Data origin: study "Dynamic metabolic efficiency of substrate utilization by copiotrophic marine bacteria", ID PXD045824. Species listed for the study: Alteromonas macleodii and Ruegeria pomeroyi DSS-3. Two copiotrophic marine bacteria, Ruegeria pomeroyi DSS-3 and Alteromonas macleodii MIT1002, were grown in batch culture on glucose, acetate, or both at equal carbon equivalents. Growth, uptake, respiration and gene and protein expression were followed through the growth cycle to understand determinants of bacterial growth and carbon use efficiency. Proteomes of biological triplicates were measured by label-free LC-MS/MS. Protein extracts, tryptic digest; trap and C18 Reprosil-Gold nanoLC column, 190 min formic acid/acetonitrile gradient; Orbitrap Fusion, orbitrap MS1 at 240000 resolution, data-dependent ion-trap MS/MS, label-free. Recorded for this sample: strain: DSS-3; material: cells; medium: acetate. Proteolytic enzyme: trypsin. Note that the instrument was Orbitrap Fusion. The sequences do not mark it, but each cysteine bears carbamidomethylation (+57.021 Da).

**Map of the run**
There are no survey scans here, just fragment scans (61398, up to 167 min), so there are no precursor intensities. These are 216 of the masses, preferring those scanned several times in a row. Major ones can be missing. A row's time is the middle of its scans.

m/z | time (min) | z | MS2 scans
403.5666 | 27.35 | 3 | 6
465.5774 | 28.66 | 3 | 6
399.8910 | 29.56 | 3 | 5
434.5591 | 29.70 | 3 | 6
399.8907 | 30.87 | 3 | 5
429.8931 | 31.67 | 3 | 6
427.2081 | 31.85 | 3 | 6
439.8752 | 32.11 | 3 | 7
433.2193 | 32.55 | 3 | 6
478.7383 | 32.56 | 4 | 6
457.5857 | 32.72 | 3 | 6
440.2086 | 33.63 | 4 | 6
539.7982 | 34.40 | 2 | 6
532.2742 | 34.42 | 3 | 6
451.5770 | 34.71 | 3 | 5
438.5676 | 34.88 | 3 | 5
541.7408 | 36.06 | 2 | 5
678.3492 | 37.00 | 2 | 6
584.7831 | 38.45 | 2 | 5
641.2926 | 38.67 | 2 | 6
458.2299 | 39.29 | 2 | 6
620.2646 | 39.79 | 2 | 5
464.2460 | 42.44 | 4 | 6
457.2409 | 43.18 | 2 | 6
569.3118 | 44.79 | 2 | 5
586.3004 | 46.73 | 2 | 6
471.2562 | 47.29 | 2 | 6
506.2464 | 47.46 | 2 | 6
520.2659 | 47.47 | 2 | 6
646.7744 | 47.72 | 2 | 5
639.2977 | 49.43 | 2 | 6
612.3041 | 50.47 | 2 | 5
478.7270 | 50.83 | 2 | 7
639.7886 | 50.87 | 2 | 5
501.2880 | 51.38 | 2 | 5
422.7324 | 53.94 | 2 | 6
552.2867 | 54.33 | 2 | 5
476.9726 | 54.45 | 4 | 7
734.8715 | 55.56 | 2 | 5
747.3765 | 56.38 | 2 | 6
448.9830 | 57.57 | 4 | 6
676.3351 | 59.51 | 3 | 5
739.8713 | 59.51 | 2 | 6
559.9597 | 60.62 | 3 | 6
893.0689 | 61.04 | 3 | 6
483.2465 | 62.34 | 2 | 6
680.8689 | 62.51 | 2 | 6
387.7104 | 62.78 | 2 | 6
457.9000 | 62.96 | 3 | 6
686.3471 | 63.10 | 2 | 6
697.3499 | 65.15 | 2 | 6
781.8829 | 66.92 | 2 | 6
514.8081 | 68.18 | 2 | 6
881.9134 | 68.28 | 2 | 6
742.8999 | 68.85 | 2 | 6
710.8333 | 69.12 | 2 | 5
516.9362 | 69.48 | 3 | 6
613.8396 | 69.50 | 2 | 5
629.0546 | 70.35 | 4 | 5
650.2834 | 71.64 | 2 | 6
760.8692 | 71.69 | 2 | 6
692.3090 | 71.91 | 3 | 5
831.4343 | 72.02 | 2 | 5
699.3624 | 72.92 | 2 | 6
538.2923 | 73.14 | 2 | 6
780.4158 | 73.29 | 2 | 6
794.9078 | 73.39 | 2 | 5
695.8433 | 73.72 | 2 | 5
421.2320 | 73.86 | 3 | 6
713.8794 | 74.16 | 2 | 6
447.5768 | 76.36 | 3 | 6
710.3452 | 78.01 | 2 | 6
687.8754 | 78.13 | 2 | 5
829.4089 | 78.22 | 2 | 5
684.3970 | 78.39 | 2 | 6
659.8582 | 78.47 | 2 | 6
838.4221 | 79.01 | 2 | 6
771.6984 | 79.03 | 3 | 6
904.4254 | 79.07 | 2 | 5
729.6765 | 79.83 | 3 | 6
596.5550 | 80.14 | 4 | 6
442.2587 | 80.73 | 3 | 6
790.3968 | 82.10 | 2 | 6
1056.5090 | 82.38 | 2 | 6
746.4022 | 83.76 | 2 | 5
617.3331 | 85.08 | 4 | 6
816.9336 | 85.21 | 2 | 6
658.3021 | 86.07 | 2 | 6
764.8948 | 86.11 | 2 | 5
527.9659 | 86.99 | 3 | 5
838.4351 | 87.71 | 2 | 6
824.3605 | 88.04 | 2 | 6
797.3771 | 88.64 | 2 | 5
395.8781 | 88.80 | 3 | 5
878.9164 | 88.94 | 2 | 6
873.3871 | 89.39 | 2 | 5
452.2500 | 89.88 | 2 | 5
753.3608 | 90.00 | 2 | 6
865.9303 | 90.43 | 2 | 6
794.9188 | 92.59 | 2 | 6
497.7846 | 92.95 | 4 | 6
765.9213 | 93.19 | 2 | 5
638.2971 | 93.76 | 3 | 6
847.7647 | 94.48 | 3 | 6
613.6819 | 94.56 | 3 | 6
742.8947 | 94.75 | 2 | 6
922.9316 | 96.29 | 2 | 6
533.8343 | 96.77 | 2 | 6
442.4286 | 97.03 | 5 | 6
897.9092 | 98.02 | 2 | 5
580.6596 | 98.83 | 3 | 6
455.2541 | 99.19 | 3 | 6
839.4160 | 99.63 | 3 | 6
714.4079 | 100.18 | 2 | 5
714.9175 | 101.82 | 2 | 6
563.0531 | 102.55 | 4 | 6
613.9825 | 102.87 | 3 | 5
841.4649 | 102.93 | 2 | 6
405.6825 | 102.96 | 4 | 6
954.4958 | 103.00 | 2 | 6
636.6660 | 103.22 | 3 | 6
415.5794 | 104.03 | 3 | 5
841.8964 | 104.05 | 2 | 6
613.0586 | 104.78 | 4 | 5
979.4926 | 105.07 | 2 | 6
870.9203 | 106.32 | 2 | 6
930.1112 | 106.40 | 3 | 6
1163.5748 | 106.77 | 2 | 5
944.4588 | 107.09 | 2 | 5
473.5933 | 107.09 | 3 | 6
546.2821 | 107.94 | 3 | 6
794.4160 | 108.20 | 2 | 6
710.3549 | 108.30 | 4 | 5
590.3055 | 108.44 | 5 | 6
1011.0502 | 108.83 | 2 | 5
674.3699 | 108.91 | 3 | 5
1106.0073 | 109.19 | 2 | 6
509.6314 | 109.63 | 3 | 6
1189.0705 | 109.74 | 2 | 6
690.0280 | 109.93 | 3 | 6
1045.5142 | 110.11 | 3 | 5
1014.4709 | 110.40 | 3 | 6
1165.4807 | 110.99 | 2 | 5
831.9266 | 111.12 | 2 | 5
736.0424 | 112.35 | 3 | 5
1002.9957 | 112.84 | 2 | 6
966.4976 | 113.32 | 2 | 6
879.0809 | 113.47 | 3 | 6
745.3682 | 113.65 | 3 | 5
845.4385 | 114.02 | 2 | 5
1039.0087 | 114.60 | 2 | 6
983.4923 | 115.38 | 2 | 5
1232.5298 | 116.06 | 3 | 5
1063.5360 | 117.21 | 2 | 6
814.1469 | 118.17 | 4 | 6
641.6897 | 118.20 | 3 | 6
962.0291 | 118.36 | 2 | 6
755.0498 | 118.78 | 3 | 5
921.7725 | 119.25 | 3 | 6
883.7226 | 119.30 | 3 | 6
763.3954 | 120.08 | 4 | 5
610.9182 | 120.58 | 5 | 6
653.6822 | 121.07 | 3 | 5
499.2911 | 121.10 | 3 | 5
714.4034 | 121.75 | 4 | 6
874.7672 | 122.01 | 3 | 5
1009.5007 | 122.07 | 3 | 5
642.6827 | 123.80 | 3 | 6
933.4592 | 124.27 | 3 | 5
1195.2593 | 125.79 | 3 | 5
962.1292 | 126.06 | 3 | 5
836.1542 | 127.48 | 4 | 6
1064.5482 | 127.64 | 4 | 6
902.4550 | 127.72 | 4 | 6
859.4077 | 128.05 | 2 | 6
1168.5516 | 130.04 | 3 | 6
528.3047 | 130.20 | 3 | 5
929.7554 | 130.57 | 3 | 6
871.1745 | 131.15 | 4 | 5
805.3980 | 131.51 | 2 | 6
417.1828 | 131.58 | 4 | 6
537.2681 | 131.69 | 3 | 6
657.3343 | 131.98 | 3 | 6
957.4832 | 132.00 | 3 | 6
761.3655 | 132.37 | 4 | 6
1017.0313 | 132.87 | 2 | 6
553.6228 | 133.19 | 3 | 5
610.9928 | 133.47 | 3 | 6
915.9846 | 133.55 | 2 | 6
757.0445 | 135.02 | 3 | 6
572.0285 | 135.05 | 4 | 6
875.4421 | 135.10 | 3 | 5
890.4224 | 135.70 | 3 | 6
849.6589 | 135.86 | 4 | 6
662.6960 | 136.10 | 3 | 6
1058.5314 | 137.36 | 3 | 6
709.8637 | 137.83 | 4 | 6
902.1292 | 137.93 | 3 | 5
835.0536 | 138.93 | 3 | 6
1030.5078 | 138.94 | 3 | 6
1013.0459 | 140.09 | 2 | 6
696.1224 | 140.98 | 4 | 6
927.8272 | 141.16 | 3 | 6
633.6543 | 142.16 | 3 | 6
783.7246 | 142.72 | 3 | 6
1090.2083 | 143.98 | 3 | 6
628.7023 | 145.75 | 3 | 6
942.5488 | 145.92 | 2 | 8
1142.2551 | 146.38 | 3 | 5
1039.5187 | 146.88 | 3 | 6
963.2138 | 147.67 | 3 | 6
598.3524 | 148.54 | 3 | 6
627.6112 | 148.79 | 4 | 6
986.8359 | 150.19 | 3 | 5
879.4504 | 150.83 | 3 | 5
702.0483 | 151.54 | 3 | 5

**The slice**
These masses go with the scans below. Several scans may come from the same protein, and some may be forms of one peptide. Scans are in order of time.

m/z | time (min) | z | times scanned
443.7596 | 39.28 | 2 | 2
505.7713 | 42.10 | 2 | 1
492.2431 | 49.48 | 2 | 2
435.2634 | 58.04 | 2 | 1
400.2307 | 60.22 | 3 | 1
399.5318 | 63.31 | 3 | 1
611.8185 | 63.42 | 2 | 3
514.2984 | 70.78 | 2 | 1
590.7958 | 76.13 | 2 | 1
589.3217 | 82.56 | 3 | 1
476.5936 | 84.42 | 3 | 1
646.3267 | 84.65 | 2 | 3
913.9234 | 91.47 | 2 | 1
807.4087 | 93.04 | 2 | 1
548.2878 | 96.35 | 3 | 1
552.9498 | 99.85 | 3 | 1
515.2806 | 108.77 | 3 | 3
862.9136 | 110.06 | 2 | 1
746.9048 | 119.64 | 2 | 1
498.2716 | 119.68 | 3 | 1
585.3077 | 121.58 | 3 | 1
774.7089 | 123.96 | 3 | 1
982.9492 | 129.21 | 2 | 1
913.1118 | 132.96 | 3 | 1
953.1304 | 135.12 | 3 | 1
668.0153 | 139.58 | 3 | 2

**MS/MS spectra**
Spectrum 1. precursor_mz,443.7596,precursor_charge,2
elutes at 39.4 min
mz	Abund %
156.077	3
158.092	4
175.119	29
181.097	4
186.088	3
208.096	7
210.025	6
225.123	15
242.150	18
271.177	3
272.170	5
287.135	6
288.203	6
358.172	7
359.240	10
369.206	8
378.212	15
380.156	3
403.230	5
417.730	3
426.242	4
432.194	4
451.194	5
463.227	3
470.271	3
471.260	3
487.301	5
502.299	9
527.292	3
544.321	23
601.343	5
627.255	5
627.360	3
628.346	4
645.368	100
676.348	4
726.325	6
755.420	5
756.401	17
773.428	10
Explained peaks: 645.368 y6, 175.119 y1, 544.321 y5, 242.150 b2, 756.401 y7-NH3, 378.212 y7-H2O++, 225.123 b2-NH3, 773.428 y7, 359.240 y3, 358.172 internal-TGQA, 287.135 internal-QTG, 288.203 y2, 755.420 y7-H2O, 487.301 y4, 158.092 y1-NH3, 628.346 y6-NH3, 527.292 y5-NH3, 186.088 internal-GQ, 627.360 y6-H2O, 271.177 y2-NH3, 470.271 y4-NH3
First choice: LQTGQAIR (99%)
From: D-lactate dehydrogenase (cytochrome) (SPO0634, Q5LVR6)

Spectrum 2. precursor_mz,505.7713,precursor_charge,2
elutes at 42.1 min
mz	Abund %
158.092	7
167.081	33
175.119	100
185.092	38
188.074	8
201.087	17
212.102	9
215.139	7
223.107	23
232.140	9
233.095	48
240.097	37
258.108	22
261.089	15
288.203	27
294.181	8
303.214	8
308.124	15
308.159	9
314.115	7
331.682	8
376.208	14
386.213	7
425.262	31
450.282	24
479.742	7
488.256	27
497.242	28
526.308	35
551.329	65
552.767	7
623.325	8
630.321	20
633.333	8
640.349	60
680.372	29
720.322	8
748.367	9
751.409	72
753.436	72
Explained peaks: 175.119 y1, 753.436 y6, 640.349 y5, 240.097 b2-H2O, 526.308 y4, 425.262 y3, 288.203 y2, 258.108 b2, 623.325 y5-NH3, 158.092 y1-NH3
First choice: EQLNTHLR (99%)
From: D-lactate dehydrogenase (cytochrome) (SPO0634, Q5LVR6)

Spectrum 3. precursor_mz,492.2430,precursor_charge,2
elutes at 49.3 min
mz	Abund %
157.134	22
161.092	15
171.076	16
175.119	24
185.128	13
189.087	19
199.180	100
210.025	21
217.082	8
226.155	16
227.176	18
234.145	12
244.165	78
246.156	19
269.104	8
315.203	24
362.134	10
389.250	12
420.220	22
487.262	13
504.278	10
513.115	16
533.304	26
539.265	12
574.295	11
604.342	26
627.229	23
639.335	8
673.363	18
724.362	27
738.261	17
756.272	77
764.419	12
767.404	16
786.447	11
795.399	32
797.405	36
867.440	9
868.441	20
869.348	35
Explained peaks: 795.399 y7, 724.362 y6, 175.119 y1, 189.087 b2, 171.076 b2-H2O, 161.092 a2, 389.250 y3, 504.278 y4
First choice: TSAGYDLTR (85%); or DTYALASSR (5%)
Another sequence also explains some of the peaks.
From: D-lactate dehydrogenase (cytochrome) (SPO0634, Q5LVR6)

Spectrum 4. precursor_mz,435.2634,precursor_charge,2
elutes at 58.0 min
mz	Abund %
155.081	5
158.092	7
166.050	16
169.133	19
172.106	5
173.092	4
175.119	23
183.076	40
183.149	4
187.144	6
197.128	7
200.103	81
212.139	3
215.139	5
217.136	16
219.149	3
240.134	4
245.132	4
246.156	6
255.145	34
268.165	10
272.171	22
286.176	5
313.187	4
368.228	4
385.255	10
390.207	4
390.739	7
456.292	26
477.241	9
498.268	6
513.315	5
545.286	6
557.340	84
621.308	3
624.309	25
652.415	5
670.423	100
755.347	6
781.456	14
Explained peaks: 670.423 y6, 557.340 y5, 200.103 b2, 183.076 b2-NH3, 255.145 y2-NH3, 456.292 y4, 175.119 y1, 272.171 y2, 781.456 y7-NH3, 385.255 y3, 268.165 internal-ITA-H2O, 197.128 internal-IT-H2O, 158.092 y1-NH3, 390.739 y7-H2O++, 187.144 internal-IT-CO, 155.081 internal-TA-H2O, 215.139 internal-IT, 172.106 a2, 286.176 internal-ITA, 652.415 y6-H2O, 313.187 b3, 173.092 internal-TA, 368.228 y3-NH3
First choice: AQITALPR (99%)
From: D-lactate dehydrogenase (cytochrome) (SPO0634, Q5LVR6)
Apparently also in the isolation window: IMFSSAGR, charge 2, m/z 434.72; its peaks: 245.132 b2, 390.207 y4, 477.241 y5, 624.309 y6, 755.347 y7

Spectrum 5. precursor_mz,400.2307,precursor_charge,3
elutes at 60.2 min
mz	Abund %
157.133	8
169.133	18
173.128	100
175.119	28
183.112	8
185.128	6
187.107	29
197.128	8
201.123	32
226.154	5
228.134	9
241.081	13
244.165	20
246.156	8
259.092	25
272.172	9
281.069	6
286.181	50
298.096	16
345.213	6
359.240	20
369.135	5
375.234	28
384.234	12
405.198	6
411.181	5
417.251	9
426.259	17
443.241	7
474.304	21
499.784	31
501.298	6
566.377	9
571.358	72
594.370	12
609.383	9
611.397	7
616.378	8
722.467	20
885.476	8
Explained peaks: 173.128 a2, 201.123 b2, 499.784 y8++, 259.092 y2-H2O, 384.234 internal-LNR, 885.476 y7, 183.112 b2-H2O, 443.241 y7++, 405.198 y3
First choice: SLLNRPLKEE (90%)
From: Glycerol-3-phosphate dehydrogenase [NAD(P)+] (gpsA, Q5LLR6)

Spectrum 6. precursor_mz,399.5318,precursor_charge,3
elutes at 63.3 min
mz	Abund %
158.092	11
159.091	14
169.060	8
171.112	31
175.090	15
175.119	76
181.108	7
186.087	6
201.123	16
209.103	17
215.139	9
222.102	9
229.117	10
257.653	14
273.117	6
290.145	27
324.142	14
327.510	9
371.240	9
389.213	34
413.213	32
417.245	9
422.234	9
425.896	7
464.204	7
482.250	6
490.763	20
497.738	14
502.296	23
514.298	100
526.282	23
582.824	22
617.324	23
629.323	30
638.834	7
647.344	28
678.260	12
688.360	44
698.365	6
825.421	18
Explained peaks: 175.119 y1, 688.360 y6, 389.213 y3, 413.213 y7++, 290.145 y2, 617.324 y5, 502.296 y4, 825.421 y7, 209.103 internal-HA, 201.123 internal-DI-CO, 159.091 imm(W), 497.738 y8-NH3++, 324.142 internal-WH, 678.260 b6-NH3, 158.092 a2, 229.117 internal-DI, 169.060 b2-NH3, 181.108 internal-HA-CO, 273.117 y2-NH3, 186.087 b2
First choice: ANWHADIVDR (99%)
From: 6,7-dimethyl-8-ribityllumazine synthase (ribH-1, Q5LX59)

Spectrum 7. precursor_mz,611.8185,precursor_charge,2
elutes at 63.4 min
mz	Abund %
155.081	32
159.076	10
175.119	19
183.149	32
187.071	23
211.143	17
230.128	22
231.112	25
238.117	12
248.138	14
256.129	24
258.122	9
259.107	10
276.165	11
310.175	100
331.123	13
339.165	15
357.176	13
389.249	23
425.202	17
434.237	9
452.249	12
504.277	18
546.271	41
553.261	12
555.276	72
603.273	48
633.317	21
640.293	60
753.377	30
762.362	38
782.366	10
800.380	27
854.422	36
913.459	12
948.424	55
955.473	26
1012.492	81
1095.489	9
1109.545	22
Explained peaks: 310.175 y2, 1012.492 y9, 555.276 y10++, 640.293 y5, 546.271 y10-H2O++, 854.422 y7, 183.149 a2, 155.081 internal-PG, 753.377 y6, 955.473 y8, 256.129 internal-PGT, 1109.545 y10, 211.143 b2, 425.202 y3, 331.123 internal-SQD, 357.176 internal-PGTT, 452.249 b5-H2O, 238.117 internal-PGT-H2O, 553.261 y4, 913.459 b9, 159.076 internal-GT
First choice: LPGTTISQDYK (99%)
From: Adenine phosphoribosyltransferase (apt, Q5LNY7)

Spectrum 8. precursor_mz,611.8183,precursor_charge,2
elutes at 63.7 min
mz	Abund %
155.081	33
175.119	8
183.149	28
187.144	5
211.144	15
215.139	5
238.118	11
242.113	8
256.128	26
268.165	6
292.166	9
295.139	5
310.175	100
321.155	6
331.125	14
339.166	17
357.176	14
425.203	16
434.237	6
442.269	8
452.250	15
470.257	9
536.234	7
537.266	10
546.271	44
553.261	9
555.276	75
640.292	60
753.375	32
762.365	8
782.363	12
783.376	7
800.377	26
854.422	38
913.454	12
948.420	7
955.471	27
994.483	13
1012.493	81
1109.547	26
The same precursor as scan 7 and at about the same time. Recurring here: that scan's y4, y5, y6, y7, y8, y9, y10 and y10++.
Explained peaks: 310.175 y2, 1012.493 y9, 555.276 y10++, 640.292 y5, 546.271 y10-H2O++, 854.422 y7, 155.081 internal-PG, 753.375 y6, 183.149 a2, 955.471 y8, 1109.547 y10, 256.128 internal-PGT, 425.203 y3, 452.250 b5-H2O, 211.144 b2, 357.176 internal-PGTT, 331.125 internal-SQD, 994.483 y9-H2O, 913.454 b9, 238.118 internal-PGT-H2O, 553.261 y4, 292.166 y2-H2O, 470.257 b5, 536.234 y4-NH3, 268.165 b3, 187.144 internal-TI-CO, 215.139 internal-TI
First choice: LPGTTISQDYK (99%)
From: Adenine phosphoribosyltransferase (apt, Q5LNY7)

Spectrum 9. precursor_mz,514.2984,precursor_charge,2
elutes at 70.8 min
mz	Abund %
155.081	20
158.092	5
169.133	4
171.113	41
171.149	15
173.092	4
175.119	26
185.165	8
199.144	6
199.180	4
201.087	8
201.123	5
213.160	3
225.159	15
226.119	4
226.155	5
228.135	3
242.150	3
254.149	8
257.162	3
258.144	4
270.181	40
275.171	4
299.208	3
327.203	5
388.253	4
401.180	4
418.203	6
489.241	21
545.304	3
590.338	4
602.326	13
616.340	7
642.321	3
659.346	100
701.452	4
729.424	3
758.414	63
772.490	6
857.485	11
Explained peaks: 659.346 y6, 758.414 y7, 171.113 b2, 270.181 b3, 175.119 y1, 489.241 y4, 171.149 internal-VV-CO, 602.326 y5, 857.485 y8, 185.165 internal-LV-CO, 418.203 y3, 199.144 internal-VV, 158.092 y1-NH3, 401.180 y3-NH3, 642.321 y6-NH3, 242.150 internal-GIA, 213.160 internal-LV
First choice: GLVVGIANER (99%)
From: Enoyl-[acyl-carrier-protein] reductase [NADH] (fabI-1, Q5LWR9)
Apparently also in the isolation window: GPVATVLIQK, charge 2, m/z 513.32; its peaks: 155.081 b2, 254.149 b3, 275.171 y2, 388.253 y3, 701.452 y6, 772.490 y7

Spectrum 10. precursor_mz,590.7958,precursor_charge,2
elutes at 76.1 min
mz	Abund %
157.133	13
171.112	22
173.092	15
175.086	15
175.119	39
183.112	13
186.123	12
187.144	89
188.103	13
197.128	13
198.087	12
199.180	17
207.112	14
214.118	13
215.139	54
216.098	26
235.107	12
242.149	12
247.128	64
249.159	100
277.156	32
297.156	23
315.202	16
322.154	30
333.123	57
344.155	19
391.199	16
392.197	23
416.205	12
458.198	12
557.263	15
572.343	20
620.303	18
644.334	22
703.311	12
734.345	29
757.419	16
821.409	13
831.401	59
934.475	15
Explained peaks: 249.159 a2, 247.128 y2, 277.156 b2, 734.345 b6, 344.155 internal-NTQ, 620.303 b5, 391.199 b3, 934.475 b8, 458.198 internal-NTQN
First choice: YINTQNVTLD (99%)
From: PTS system IIA component, Man family (SPO0714, Q5LVI7)

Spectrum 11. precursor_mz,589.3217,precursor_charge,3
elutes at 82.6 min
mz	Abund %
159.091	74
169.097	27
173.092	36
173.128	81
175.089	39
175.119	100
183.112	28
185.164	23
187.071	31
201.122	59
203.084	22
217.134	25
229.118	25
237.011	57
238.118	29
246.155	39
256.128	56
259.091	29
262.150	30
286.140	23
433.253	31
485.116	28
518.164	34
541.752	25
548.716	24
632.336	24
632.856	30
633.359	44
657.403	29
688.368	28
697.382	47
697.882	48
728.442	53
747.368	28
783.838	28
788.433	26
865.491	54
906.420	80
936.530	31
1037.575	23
Explained peaks: 175.119 y1, 256.128 b3-H2O, 865.491 y8, 728.442 y7, 697.882 y14++ 13C, 697.382 y14++, 633.359 y13++ 13C, 246.155 y2, 173.092 b2, 936.530 y9, 433.253 y8++, 632.856 y13++, 657.403 y6, 688.368 y14-H2O++, 788.433 y16-H2O++, 286.140 internal-VEG, 1037.575 y10
First choice: ATTVEGVATAHAVAQLAR (99%)
From: Glycerol-3-phosphate dehydrogenase [NAD(P)+] (gpsA, Q5LLR6)

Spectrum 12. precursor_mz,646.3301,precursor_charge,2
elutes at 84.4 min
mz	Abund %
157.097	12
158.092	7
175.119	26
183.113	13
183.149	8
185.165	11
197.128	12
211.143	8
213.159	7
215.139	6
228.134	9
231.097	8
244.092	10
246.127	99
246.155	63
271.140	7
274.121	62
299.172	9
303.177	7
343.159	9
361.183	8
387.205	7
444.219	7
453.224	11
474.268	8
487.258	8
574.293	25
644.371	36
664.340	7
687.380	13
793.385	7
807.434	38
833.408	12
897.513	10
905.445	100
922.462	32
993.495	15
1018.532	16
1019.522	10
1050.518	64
Explained peaks: 1050.518 y10, 246.155 y2, 807.434 y7, 644.371 y6, 922.462 y8, 175.119 y1, 993.495 y9, 157.097 internal-VG, 453.224 y8-NH3++, 244.092 internal-GAD, 228.134 internal-AVG, 343.159 internal-VGAD, 299.172 b4, 474.268 y4, 361.183 y3, 158.092 y1-NH3
First choice: AAVGADYGLLDAR (90%)
From: HD domain protein (SPO3863, Q5LLQ8)
Apparently also in the isolation window: CIIPYVNEGAR, charge 2, m/z 646.33; its peaks: 274.121 b2, 303.177 y3, 387.205 b3, 905.445 y8, 1018.532 y9

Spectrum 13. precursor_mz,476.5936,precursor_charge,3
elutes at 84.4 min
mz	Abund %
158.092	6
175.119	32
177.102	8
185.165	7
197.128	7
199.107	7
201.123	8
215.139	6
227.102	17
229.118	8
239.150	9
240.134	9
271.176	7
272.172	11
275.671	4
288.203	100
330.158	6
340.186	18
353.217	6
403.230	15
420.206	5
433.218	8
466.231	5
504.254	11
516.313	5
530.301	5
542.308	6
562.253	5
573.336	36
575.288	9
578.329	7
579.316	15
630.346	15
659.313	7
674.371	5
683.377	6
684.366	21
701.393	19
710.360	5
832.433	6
Explained peaks: 288.203 y2, 573.336 y5, 175.119 y1, 684.366 y6-NH3, 701.393 y6, 340.186 internal-PEL, 227.102 internal-PE, 579.316 b5-NH3, 403.230 y3, 240.134 b2-NH3, 239.150 b2-H2O, 229.118 internal-LD, 201.123 internal-LD-CO, 199.107 internal-PE-CO, 271.176 y2-NH3, 578.329 b5-H2O, 683.377 y6-H2O, 158.092 y1-NH3, 832.433 y7, 710.360 b6-NH3, 516.313 y4, 466.231 b4-NH3
First choice: QKPELMQGLDIR (99%)
From: HD domain protein (SPO3863, Q5LLQ8)

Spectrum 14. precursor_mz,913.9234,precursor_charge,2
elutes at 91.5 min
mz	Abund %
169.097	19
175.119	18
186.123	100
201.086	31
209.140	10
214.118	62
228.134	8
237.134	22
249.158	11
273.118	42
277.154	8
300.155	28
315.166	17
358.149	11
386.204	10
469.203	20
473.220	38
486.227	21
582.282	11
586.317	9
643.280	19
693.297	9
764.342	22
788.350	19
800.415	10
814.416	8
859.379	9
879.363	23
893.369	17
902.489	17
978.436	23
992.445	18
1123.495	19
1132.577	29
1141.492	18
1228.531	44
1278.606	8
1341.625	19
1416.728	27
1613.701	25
Explained peaks: 186.123 a2, 214.118 b2, 1228.531 y11, 273.118 internal-TGN, 473.220 y4, 1613.701 y15, 978.436 y9, 879.363 y8, 237.134 internal-HV, 764.342 y7, 486.227 b5, 469.203 b5-NH3, 1341.625 y12, 1123.495 y10-H2O, 1141.492 y10, 315.166 b3, 582.282 b6-NH3, 358.149 internal-GYH, 386.204 internal-TGNI, 209.140 internal-HV-CO, 693.297 y6, 228.134 internal-NI
First choice: NVTGNISYVDAGYHVMS (99%)
From: Enoyl-[acyl-carrier-protein] reductase [NADH] (fabI-1, Q5LWR9)

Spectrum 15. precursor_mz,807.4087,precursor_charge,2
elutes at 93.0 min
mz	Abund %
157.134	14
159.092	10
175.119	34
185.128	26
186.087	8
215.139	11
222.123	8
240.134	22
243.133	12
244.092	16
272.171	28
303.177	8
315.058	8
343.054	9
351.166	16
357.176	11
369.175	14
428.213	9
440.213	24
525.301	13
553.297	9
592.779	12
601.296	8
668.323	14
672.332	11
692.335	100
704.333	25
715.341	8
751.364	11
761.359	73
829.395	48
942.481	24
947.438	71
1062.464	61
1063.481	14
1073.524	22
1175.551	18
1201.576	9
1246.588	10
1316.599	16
Explained peaks: 692.335 y6, 829.395 y7, 175.119 y1, 185.128 b2, 942.481 y8, 1073.524 y9, 1316.599 y11, 157.134 a2, 592.779 y10-NH3++, 357.176 internal-IDQ, 672.332 b6, 1201.576 y10, 428.213 internal-AIDQ, 715.341 y12++, 601.296 y10++
First choice: IAIDQMLHPYAGER (99%)
From: Adenine phosphoribosyltransferase (apt, Q5LNY7)

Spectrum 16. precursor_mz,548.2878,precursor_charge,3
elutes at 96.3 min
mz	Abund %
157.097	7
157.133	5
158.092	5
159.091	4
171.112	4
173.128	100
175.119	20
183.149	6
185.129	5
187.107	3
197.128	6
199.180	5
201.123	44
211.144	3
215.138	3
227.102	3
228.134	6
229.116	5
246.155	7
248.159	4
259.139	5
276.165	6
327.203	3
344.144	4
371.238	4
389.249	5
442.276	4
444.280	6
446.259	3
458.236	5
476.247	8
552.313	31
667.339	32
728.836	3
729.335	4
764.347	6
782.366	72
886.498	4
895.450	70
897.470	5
Explained peaks: nothing assigned
First choice: no confident match

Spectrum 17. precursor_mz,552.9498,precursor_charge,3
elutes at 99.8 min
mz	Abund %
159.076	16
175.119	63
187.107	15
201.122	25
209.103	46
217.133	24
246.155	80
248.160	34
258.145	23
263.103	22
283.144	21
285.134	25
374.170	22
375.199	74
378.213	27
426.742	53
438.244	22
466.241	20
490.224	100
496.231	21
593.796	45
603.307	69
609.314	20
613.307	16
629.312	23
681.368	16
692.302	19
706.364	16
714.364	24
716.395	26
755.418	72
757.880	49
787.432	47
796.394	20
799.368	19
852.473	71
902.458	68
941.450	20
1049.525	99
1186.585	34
Explained peaks: 490.224 y4, 1049.525 y9, 246.155 y2, 375.199 y3, 603.307 y5, 902.458 y8, 175.119 y1, 757.880 y14++, 787.432 y7, 209.103 internal-AH, 593.796 y10++, 1186.585 y10, 716.395 y6, 285.134 internal-HF, 714.364 y13++, 629.312 y11++, 258.145 internal-SGI, 263.103 internal-FD, 941.450 b10, 159.076 internal-AS
First choice: AASGIAHFDALIDEAR (99%)
From: Enoyl-[acyl-carrier-protein] reductase [NADH] (fabI-1, Q5LWR9)

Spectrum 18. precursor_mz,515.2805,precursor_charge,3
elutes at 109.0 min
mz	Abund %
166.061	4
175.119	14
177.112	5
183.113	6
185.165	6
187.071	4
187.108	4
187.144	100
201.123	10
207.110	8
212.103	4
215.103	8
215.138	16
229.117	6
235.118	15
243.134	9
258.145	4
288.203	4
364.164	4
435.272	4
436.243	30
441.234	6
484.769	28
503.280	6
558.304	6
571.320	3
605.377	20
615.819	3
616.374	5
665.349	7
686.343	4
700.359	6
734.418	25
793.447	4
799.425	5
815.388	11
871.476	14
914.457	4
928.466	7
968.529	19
Explained peaks: 187.144 a2, 436.243 y7++, 484.769 y8++, 734.418 y6, 605.377 y5, 968.529 y8, 215.138 b2, 235.118 internal-PH, 871.476 y7, 175.119 y1, 215.103 internal-VD, 665.349 y11++, 558.304 y9++, 435.272 y3, 187.071 internal-EG, 364.164 internal-PHE, 187.108 internal-VD-CO, 615.819 y10++
First choice: TIVDFPHEGILFR (99%)
From: Adenine phosphoribosyltransferase (apt, Q5LNY7)

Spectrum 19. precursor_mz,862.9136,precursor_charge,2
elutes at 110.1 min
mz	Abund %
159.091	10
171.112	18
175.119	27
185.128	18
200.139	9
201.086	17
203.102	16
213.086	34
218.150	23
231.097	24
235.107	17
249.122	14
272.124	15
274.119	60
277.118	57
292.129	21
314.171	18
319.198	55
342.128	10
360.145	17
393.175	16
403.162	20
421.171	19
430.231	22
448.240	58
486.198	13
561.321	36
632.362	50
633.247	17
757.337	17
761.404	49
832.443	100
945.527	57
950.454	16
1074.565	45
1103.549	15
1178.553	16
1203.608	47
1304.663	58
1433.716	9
Explained peaks: 832.443 y8, 274.119 b3-H2O, 1304.663 y12, 448.240 y4, 945.527 y9, 277.118 internal-FE, 319.198 y3, 632.362 y6, 761.404 y7, 1203.608 y11, 1074.565 y10, 561.321 y5, 213.086 internal-ET-H2O, 231.097 internal-ET, 218.150 y2, 430.231 y4-H2O, 292.129 b3, 403.162 b4-H2O, 421.171 b4, 314.171 internal-ELA, 185.128 internal-LA, 201.086 internal-AE, 235.107 internal-SF, 633.247 b6-H2O, 393.175 a4, 203.102 internal-ET-CO, 272.124 internal-AEA, 249.122 internal-FE-CO, 1433.716 y13, 200.139 y2-H2O
First choice: GSFETEELAEAIETAK (99%)
From: DUF3775 domain-containing protein (SPO3310, Q5LNA2)

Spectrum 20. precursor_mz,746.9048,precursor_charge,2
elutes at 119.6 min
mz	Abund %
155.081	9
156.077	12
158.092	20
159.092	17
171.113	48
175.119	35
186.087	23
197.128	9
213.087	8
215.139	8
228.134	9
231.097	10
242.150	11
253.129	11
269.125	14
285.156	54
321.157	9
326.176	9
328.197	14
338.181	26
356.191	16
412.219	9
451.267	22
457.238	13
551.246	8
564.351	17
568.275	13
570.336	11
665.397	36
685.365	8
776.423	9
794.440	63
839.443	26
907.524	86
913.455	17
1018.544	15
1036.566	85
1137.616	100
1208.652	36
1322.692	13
Explained peaks: 1137.616 y9, 907.524 y7, 1036.566 y8, 794.440 y6, 285.156 b3, 171.113 b2, 665.397 y5, 1208.652 y10, 175.119 y1, 338.181 y2, 186.087 internal-NA, 451.267 y3, 158.092 y1-NH3, 564.351 y4, 356.191 b4, 328.197 a4, 457.238 b5, 568.275 b6-H2O, 1322.692 y11, 231.097 internal-TE, 228.134 internal-LN, 321.157 y2-NH3, 197.128 internal-TL-H2O, 776.423 y6-H2O, 213.087 internal-TE-H2O, 215.139 internal-TL
First choice: GLNATEIETLLYR (99%)
From: Acetate kinase (ackA, Q5LWR6)

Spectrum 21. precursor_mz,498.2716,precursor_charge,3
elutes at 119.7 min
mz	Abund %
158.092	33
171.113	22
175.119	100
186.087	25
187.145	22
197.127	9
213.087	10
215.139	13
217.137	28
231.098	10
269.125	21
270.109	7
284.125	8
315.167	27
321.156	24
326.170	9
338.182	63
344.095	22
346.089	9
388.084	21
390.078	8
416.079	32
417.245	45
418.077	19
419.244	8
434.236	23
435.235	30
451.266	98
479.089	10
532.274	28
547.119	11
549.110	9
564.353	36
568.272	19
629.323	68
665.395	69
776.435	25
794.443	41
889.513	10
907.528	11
Same neutral mass as scan 20, in a different charge state and at about the same time. Recurring here: scan 20's b2, y1, y2, y3, y4, y5, y6 and y7.
Explained peaks: 175.119 y1, 451.266 y3, 665.395 y5, 338.182 y2, 794.443 y6, 564.353 y4, 158.092 y1-NH3, 776.435 y6-H2O, 186.087 internal-NA, 321.156 y2-NH3, 434.236 y3-NH3, 187.145 internal-TL-CO, 171.113 b2, 568.272 b6-H2O, 215.139 internal-TL, 907.528 y7, 889.513 y7-H2O, 231.098 internal-TE, 213.087 internal-TE-H2O, 197.127 internal-TL-H2O
First choice: GLNATEIETLLYR (99%)
From: Acetate kinase (ackA, Q5LWR6)

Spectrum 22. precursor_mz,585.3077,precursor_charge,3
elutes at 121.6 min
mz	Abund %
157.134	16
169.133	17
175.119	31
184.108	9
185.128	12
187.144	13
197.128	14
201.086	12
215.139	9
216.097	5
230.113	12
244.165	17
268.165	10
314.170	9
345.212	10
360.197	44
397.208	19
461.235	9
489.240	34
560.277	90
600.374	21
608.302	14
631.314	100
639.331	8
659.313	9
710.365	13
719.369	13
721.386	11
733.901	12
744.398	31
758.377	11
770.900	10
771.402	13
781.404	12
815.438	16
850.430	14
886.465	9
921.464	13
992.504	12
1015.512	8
Explained peaks: 631.314 y6, 560.277 y5, 360.197 y3, 489.240 y4, 175.119 y1, 744.398 y7, 397.208 internal-PVAE, 169.133 internal-PV-CO, 815.438 y8, 157.134 internal-AL-CO, 197.128 internal-PV, 850.430 b9-H2O, 608.302 b7-H2O, 921.464 b10-H2O, 185.128 internal-AL, 230.113 b3, 201.086 internal-AE, 992.504 b11-H2O, 721.386 b8-H2O, 268.165 internal-PVA, 314.170 internal-AEI, 886.465 y9, 1015.512 y10, 639.331 internal-PVAEIE
First choice: AGTPVAEIEAALAAEGQR (99%)
From: Glycolate oxidase, GlcE subunit (glcE, Q5LMT3)

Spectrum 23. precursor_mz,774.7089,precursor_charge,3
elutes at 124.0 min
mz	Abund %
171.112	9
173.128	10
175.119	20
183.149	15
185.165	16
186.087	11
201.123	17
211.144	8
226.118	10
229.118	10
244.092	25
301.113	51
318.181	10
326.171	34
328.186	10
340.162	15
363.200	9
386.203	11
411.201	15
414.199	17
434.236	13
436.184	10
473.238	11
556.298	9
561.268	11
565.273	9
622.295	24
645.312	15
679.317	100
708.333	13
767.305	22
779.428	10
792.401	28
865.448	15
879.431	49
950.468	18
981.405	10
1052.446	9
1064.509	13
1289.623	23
Explained peaks: 679.317 y7, 301.113 b3, 879.431 y9, 326.171 internal-PID, 792.401 y8, 244.092 b2, 622.295 y6, 1289.623 y14, 175.119 y1, 950.468 y10, 414.199 b4, 201.123 internal-SL, 183.149 internal-PI-CO, 340.162 y7++, 645.312 y14++, 434.236 y4, 708.333 b6, 1064.509 y11, 186.087 internal-QG, 473.238 internal-FPID, 561.268 b5, 386.203 a4, 173.128 internal-SL-CO, 226.118 internal-PGA, 318.181 internal-GLF, 229.118 internal-ID, 565.273 y5, 363.200 y3, 171.112 internal-GL, 211.144 internal-PI
First choice: DQGLFFPIDPGANASLGGMASTR (99%)
From: D-lactate dehydrogenase (cytochrome) (SPO0634, Q5LVR6)

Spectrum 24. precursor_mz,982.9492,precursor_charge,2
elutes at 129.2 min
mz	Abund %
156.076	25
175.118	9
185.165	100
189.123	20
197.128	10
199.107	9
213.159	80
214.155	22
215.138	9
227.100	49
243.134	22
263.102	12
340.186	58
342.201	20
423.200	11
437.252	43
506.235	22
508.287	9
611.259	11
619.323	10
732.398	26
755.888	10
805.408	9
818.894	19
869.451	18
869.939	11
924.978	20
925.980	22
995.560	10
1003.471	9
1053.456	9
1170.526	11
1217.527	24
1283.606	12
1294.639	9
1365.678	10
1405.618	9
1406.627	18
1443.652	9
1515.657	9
Explained peaks: 185.165 a2, 213.159 b2, 189.123 y2, 342.201 b3, 1283.606 b12, 423.200 internal-DVHA, 1170.526 b11, 1405.618 y13, 1443.652 b13, 1003.471 y9
First choice: VLESMGMDVHALCAFDGL (90%)
From: Adenine phosphoribosyltransferase (apt, Q5LNY7)

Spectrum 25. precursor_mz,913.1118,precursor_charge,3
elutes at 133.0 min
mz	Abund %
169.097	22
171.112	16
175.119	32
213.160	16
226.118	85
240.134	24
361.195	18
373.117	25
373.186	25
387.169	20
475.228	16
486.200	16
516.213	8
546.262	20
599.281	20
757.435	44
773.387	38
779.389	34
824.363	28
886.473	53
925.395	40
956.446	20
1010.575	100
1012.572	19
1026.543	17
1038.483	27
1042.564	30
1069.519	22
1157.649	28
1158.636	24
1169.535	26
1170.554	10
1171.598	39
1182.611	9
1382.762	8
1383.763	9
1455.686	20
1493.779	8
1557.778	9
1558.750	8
Explained peaks: 925.395 y8, 175.119 y1, 824.363 y7, 1038.483 y9, 1169.535 y10, 1026.543 b10
First choice: GARPETLMGLSGLGDLMLTCSSDLSR (60%)
From: Glycerol-3-phosphate dehydrogenase [NAD(P)+] (gpsA, Q5LLR6), if the peptide is right

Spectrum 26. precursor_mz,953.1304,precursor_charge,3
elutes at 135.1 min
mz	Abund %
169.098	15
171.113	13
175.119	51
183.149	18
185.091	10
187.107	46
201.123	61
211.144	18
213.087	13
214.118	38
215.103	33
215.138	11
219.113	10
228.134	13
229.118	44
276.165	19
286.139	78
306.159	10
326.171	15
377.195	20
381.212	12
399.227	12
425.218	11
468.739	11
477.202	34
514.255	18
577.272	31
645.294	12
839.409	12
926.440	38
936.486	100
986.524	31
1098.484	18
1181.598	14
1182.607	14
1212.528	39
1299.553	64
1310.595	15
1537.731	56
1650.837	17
Explained peaks: 286.139 b3, 1299.553 y12, 201.123 a2, 175.119 y1, 187.107 internal-SV, 229.118 b2, 1212.528 y11, 926.440 y8, 577.272 y5, 377.195 y3, 183.149 internal-PI-CO, 211.144 internal-PI, 514.255 b5, 1098.484 y10, 169.098 internal-SV-H2O, 171.113 internal-LG, 381.212 b4-H2O, 645.294 b6, 399.227 b4, 306.159 y2
First choice: DLGIDMPISTTVAQLSNGDYSVAEAMR isolated at M+3 (98%)
From: Glycerol-3-phosphate dehydrogenase [NAD(P)+] (gpsA, Q5LLR6)

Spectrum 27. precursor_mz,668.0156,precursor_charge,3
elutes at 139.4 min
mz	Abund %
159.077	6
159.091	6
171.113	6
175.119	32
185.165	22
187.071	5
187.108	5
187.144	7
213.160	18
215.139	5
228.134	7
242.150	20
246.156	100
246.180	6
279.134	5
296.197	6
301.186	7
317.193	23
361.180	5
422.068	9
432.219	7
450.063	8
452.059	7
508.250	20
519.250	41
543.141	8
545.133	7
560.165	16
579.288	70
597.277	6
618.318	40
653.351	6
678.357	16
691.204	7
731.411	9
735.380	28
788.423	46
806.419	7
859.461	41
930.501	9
Explained peaks: 246.156 y2, 579.288 y12-H2O++, 788.423 y8, 859.461 y9, 519.250 y5, 618.318 y6, 175.119 y1, 317.193 y3, 185.165 a2, 242.150 internal-AGL, 213.160 b2, 930.501 y10, 731.411 y7, 432.219 y4, 187.144 internal-TI-CO, 171.113 internal-GL, 653.351 b6-H2O, 296.197 b3-H2O, 159.077 internal-DA-CO, 187.108 internal-VS, 215.139 internal-TI, 187.071 internal-DA
First choice: LVTIEDVGNMAAGLVSDAAR (99%)
From: Enoyl-[acyl-carrier-protein] reductase [NADH] (fabI-1, Q5LWR9)

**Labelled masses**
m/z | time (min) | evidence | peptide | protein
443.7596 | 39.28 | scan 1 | LQTGQAIR | D-lactate dehydrogenase (cytochrome) (Q5LVR6)
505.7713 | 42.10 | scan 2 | EQLNTHLR | D-lactate dehydrogenase (cytochrome) (Q5LVR6)
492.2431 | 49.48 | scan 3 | TSAGYDLTR | D-lactate dehydrogenase (cytochrome) (Q5LVR6)
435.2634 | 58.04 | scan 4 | AQITALPR | D-lactate dehydrogenase (cytochrome) (Q5LVR6)
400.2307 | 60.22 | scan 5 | SLLNRPLKEE | gpsA
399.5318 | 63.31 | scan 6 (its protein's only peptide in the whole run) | ANWHADIVDR | ribH-1 (rests on one peptide)
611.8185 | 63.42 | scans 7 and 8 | LPGTTISQDYK | apt
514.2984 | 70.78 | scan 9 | GLVVGIANER | fabI-1
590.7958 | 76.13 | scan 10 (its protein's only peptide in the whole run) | YINTQNVTLD | PTS system IIA component, Man family (Q5LVI7) (rests on one peptide)
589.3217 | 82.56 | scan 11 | ATTVEGVATAHAVAQLAR | gpsA
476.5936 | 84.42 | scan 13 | QKPELMQGLDIR | HD domain protein (Q5LLQ8)
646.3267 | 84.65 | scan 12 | AAVGADYGLLDAR | HD domain protein (Q5LLQ8)
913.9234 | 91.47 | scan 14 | NVTGNISYVDAGYHVMS | fabI-1
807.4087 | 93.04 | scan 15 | IAIDQMLHPYAGER | apt
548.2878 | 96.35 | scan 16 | no label | -
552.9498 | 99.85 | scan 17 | AASGIAHFDALIDEAR | fabI-1
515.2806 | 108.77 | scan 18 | TIVDFPHEGILFR | apt
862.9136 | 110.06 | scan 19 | GSFETEELAEAIETAK | DUF3775 domain-containing protein (Q5LNA2)
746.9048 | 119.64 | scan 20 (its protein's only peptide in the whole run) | GLNATEIETLLYR | ackA (rests on one peptide)
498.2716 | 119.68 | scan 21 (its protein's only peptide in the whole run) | GLNATEIETLLYR | ackA (rests on one peptide)
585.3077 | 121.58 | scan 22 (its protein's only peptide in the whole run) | AGTPVAEIEAALAAEGQR | glcE (rests on one peptide)
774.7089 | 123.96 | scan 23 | DQGLFFPIDPGANASLGGMASTR | D-lactate dehydrogenase (cytochrome) (Q5LVR6)
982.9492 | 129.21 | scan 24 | VLESMGMDVHALCAFDGL | apt
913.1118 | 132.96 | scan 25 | GARPETLMGLSGLGDLMLTCSSDLSR (uncertain) | gpsA, if the peptide is right
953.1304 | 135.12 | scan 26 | DLGIDMPISTTVAQLSNGDYSVAEAMR isolated at M+3 | gpsA
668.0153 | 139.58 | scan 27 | LVTIEDVGNMAAGLVSDAAR | fabI-1

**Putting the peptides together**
- Scans 1, 2, 3, 4 and 23: 5 peptides of D-lactate dehydrogenase (cytochrome) (SPO0634, Q5LVR6). These scans cover residues 2-9, 29-36, 126-156 and 194-202 of its 465 residues.
- Scans 5, 11 and 26: 3 peptides of Glycerol-3-phosphate dehydrogenase [NAD(P)+] (gpsA, Q5LLR6). These scans cover residues 266-320 of its 320 residues. Scan 25 may belong here too.
- Scans 7, 8, 15, 18 and 24: 4 peptides of Adenine phosphoribosyltransferase (apt, Q5LNY7). These scans cover residues 13-25, 39-52, 87-97 and 162-179 of its 179 residues.
- Scans 9, 14, 17 and 27: 4 peptides of Enoyl-[acyl-carrier-protein] reductase [NADH] (fabI-1, Q5LWR9). These scans cover residues 9-18, 195-210 and 218-254 of its 254 residues.
- Scans 12 and 13: 2 peptides of HD domain protein (SPO3863, Q5LLQ8). These scans cover residues 99-111 and 164-175 of its 197 residues.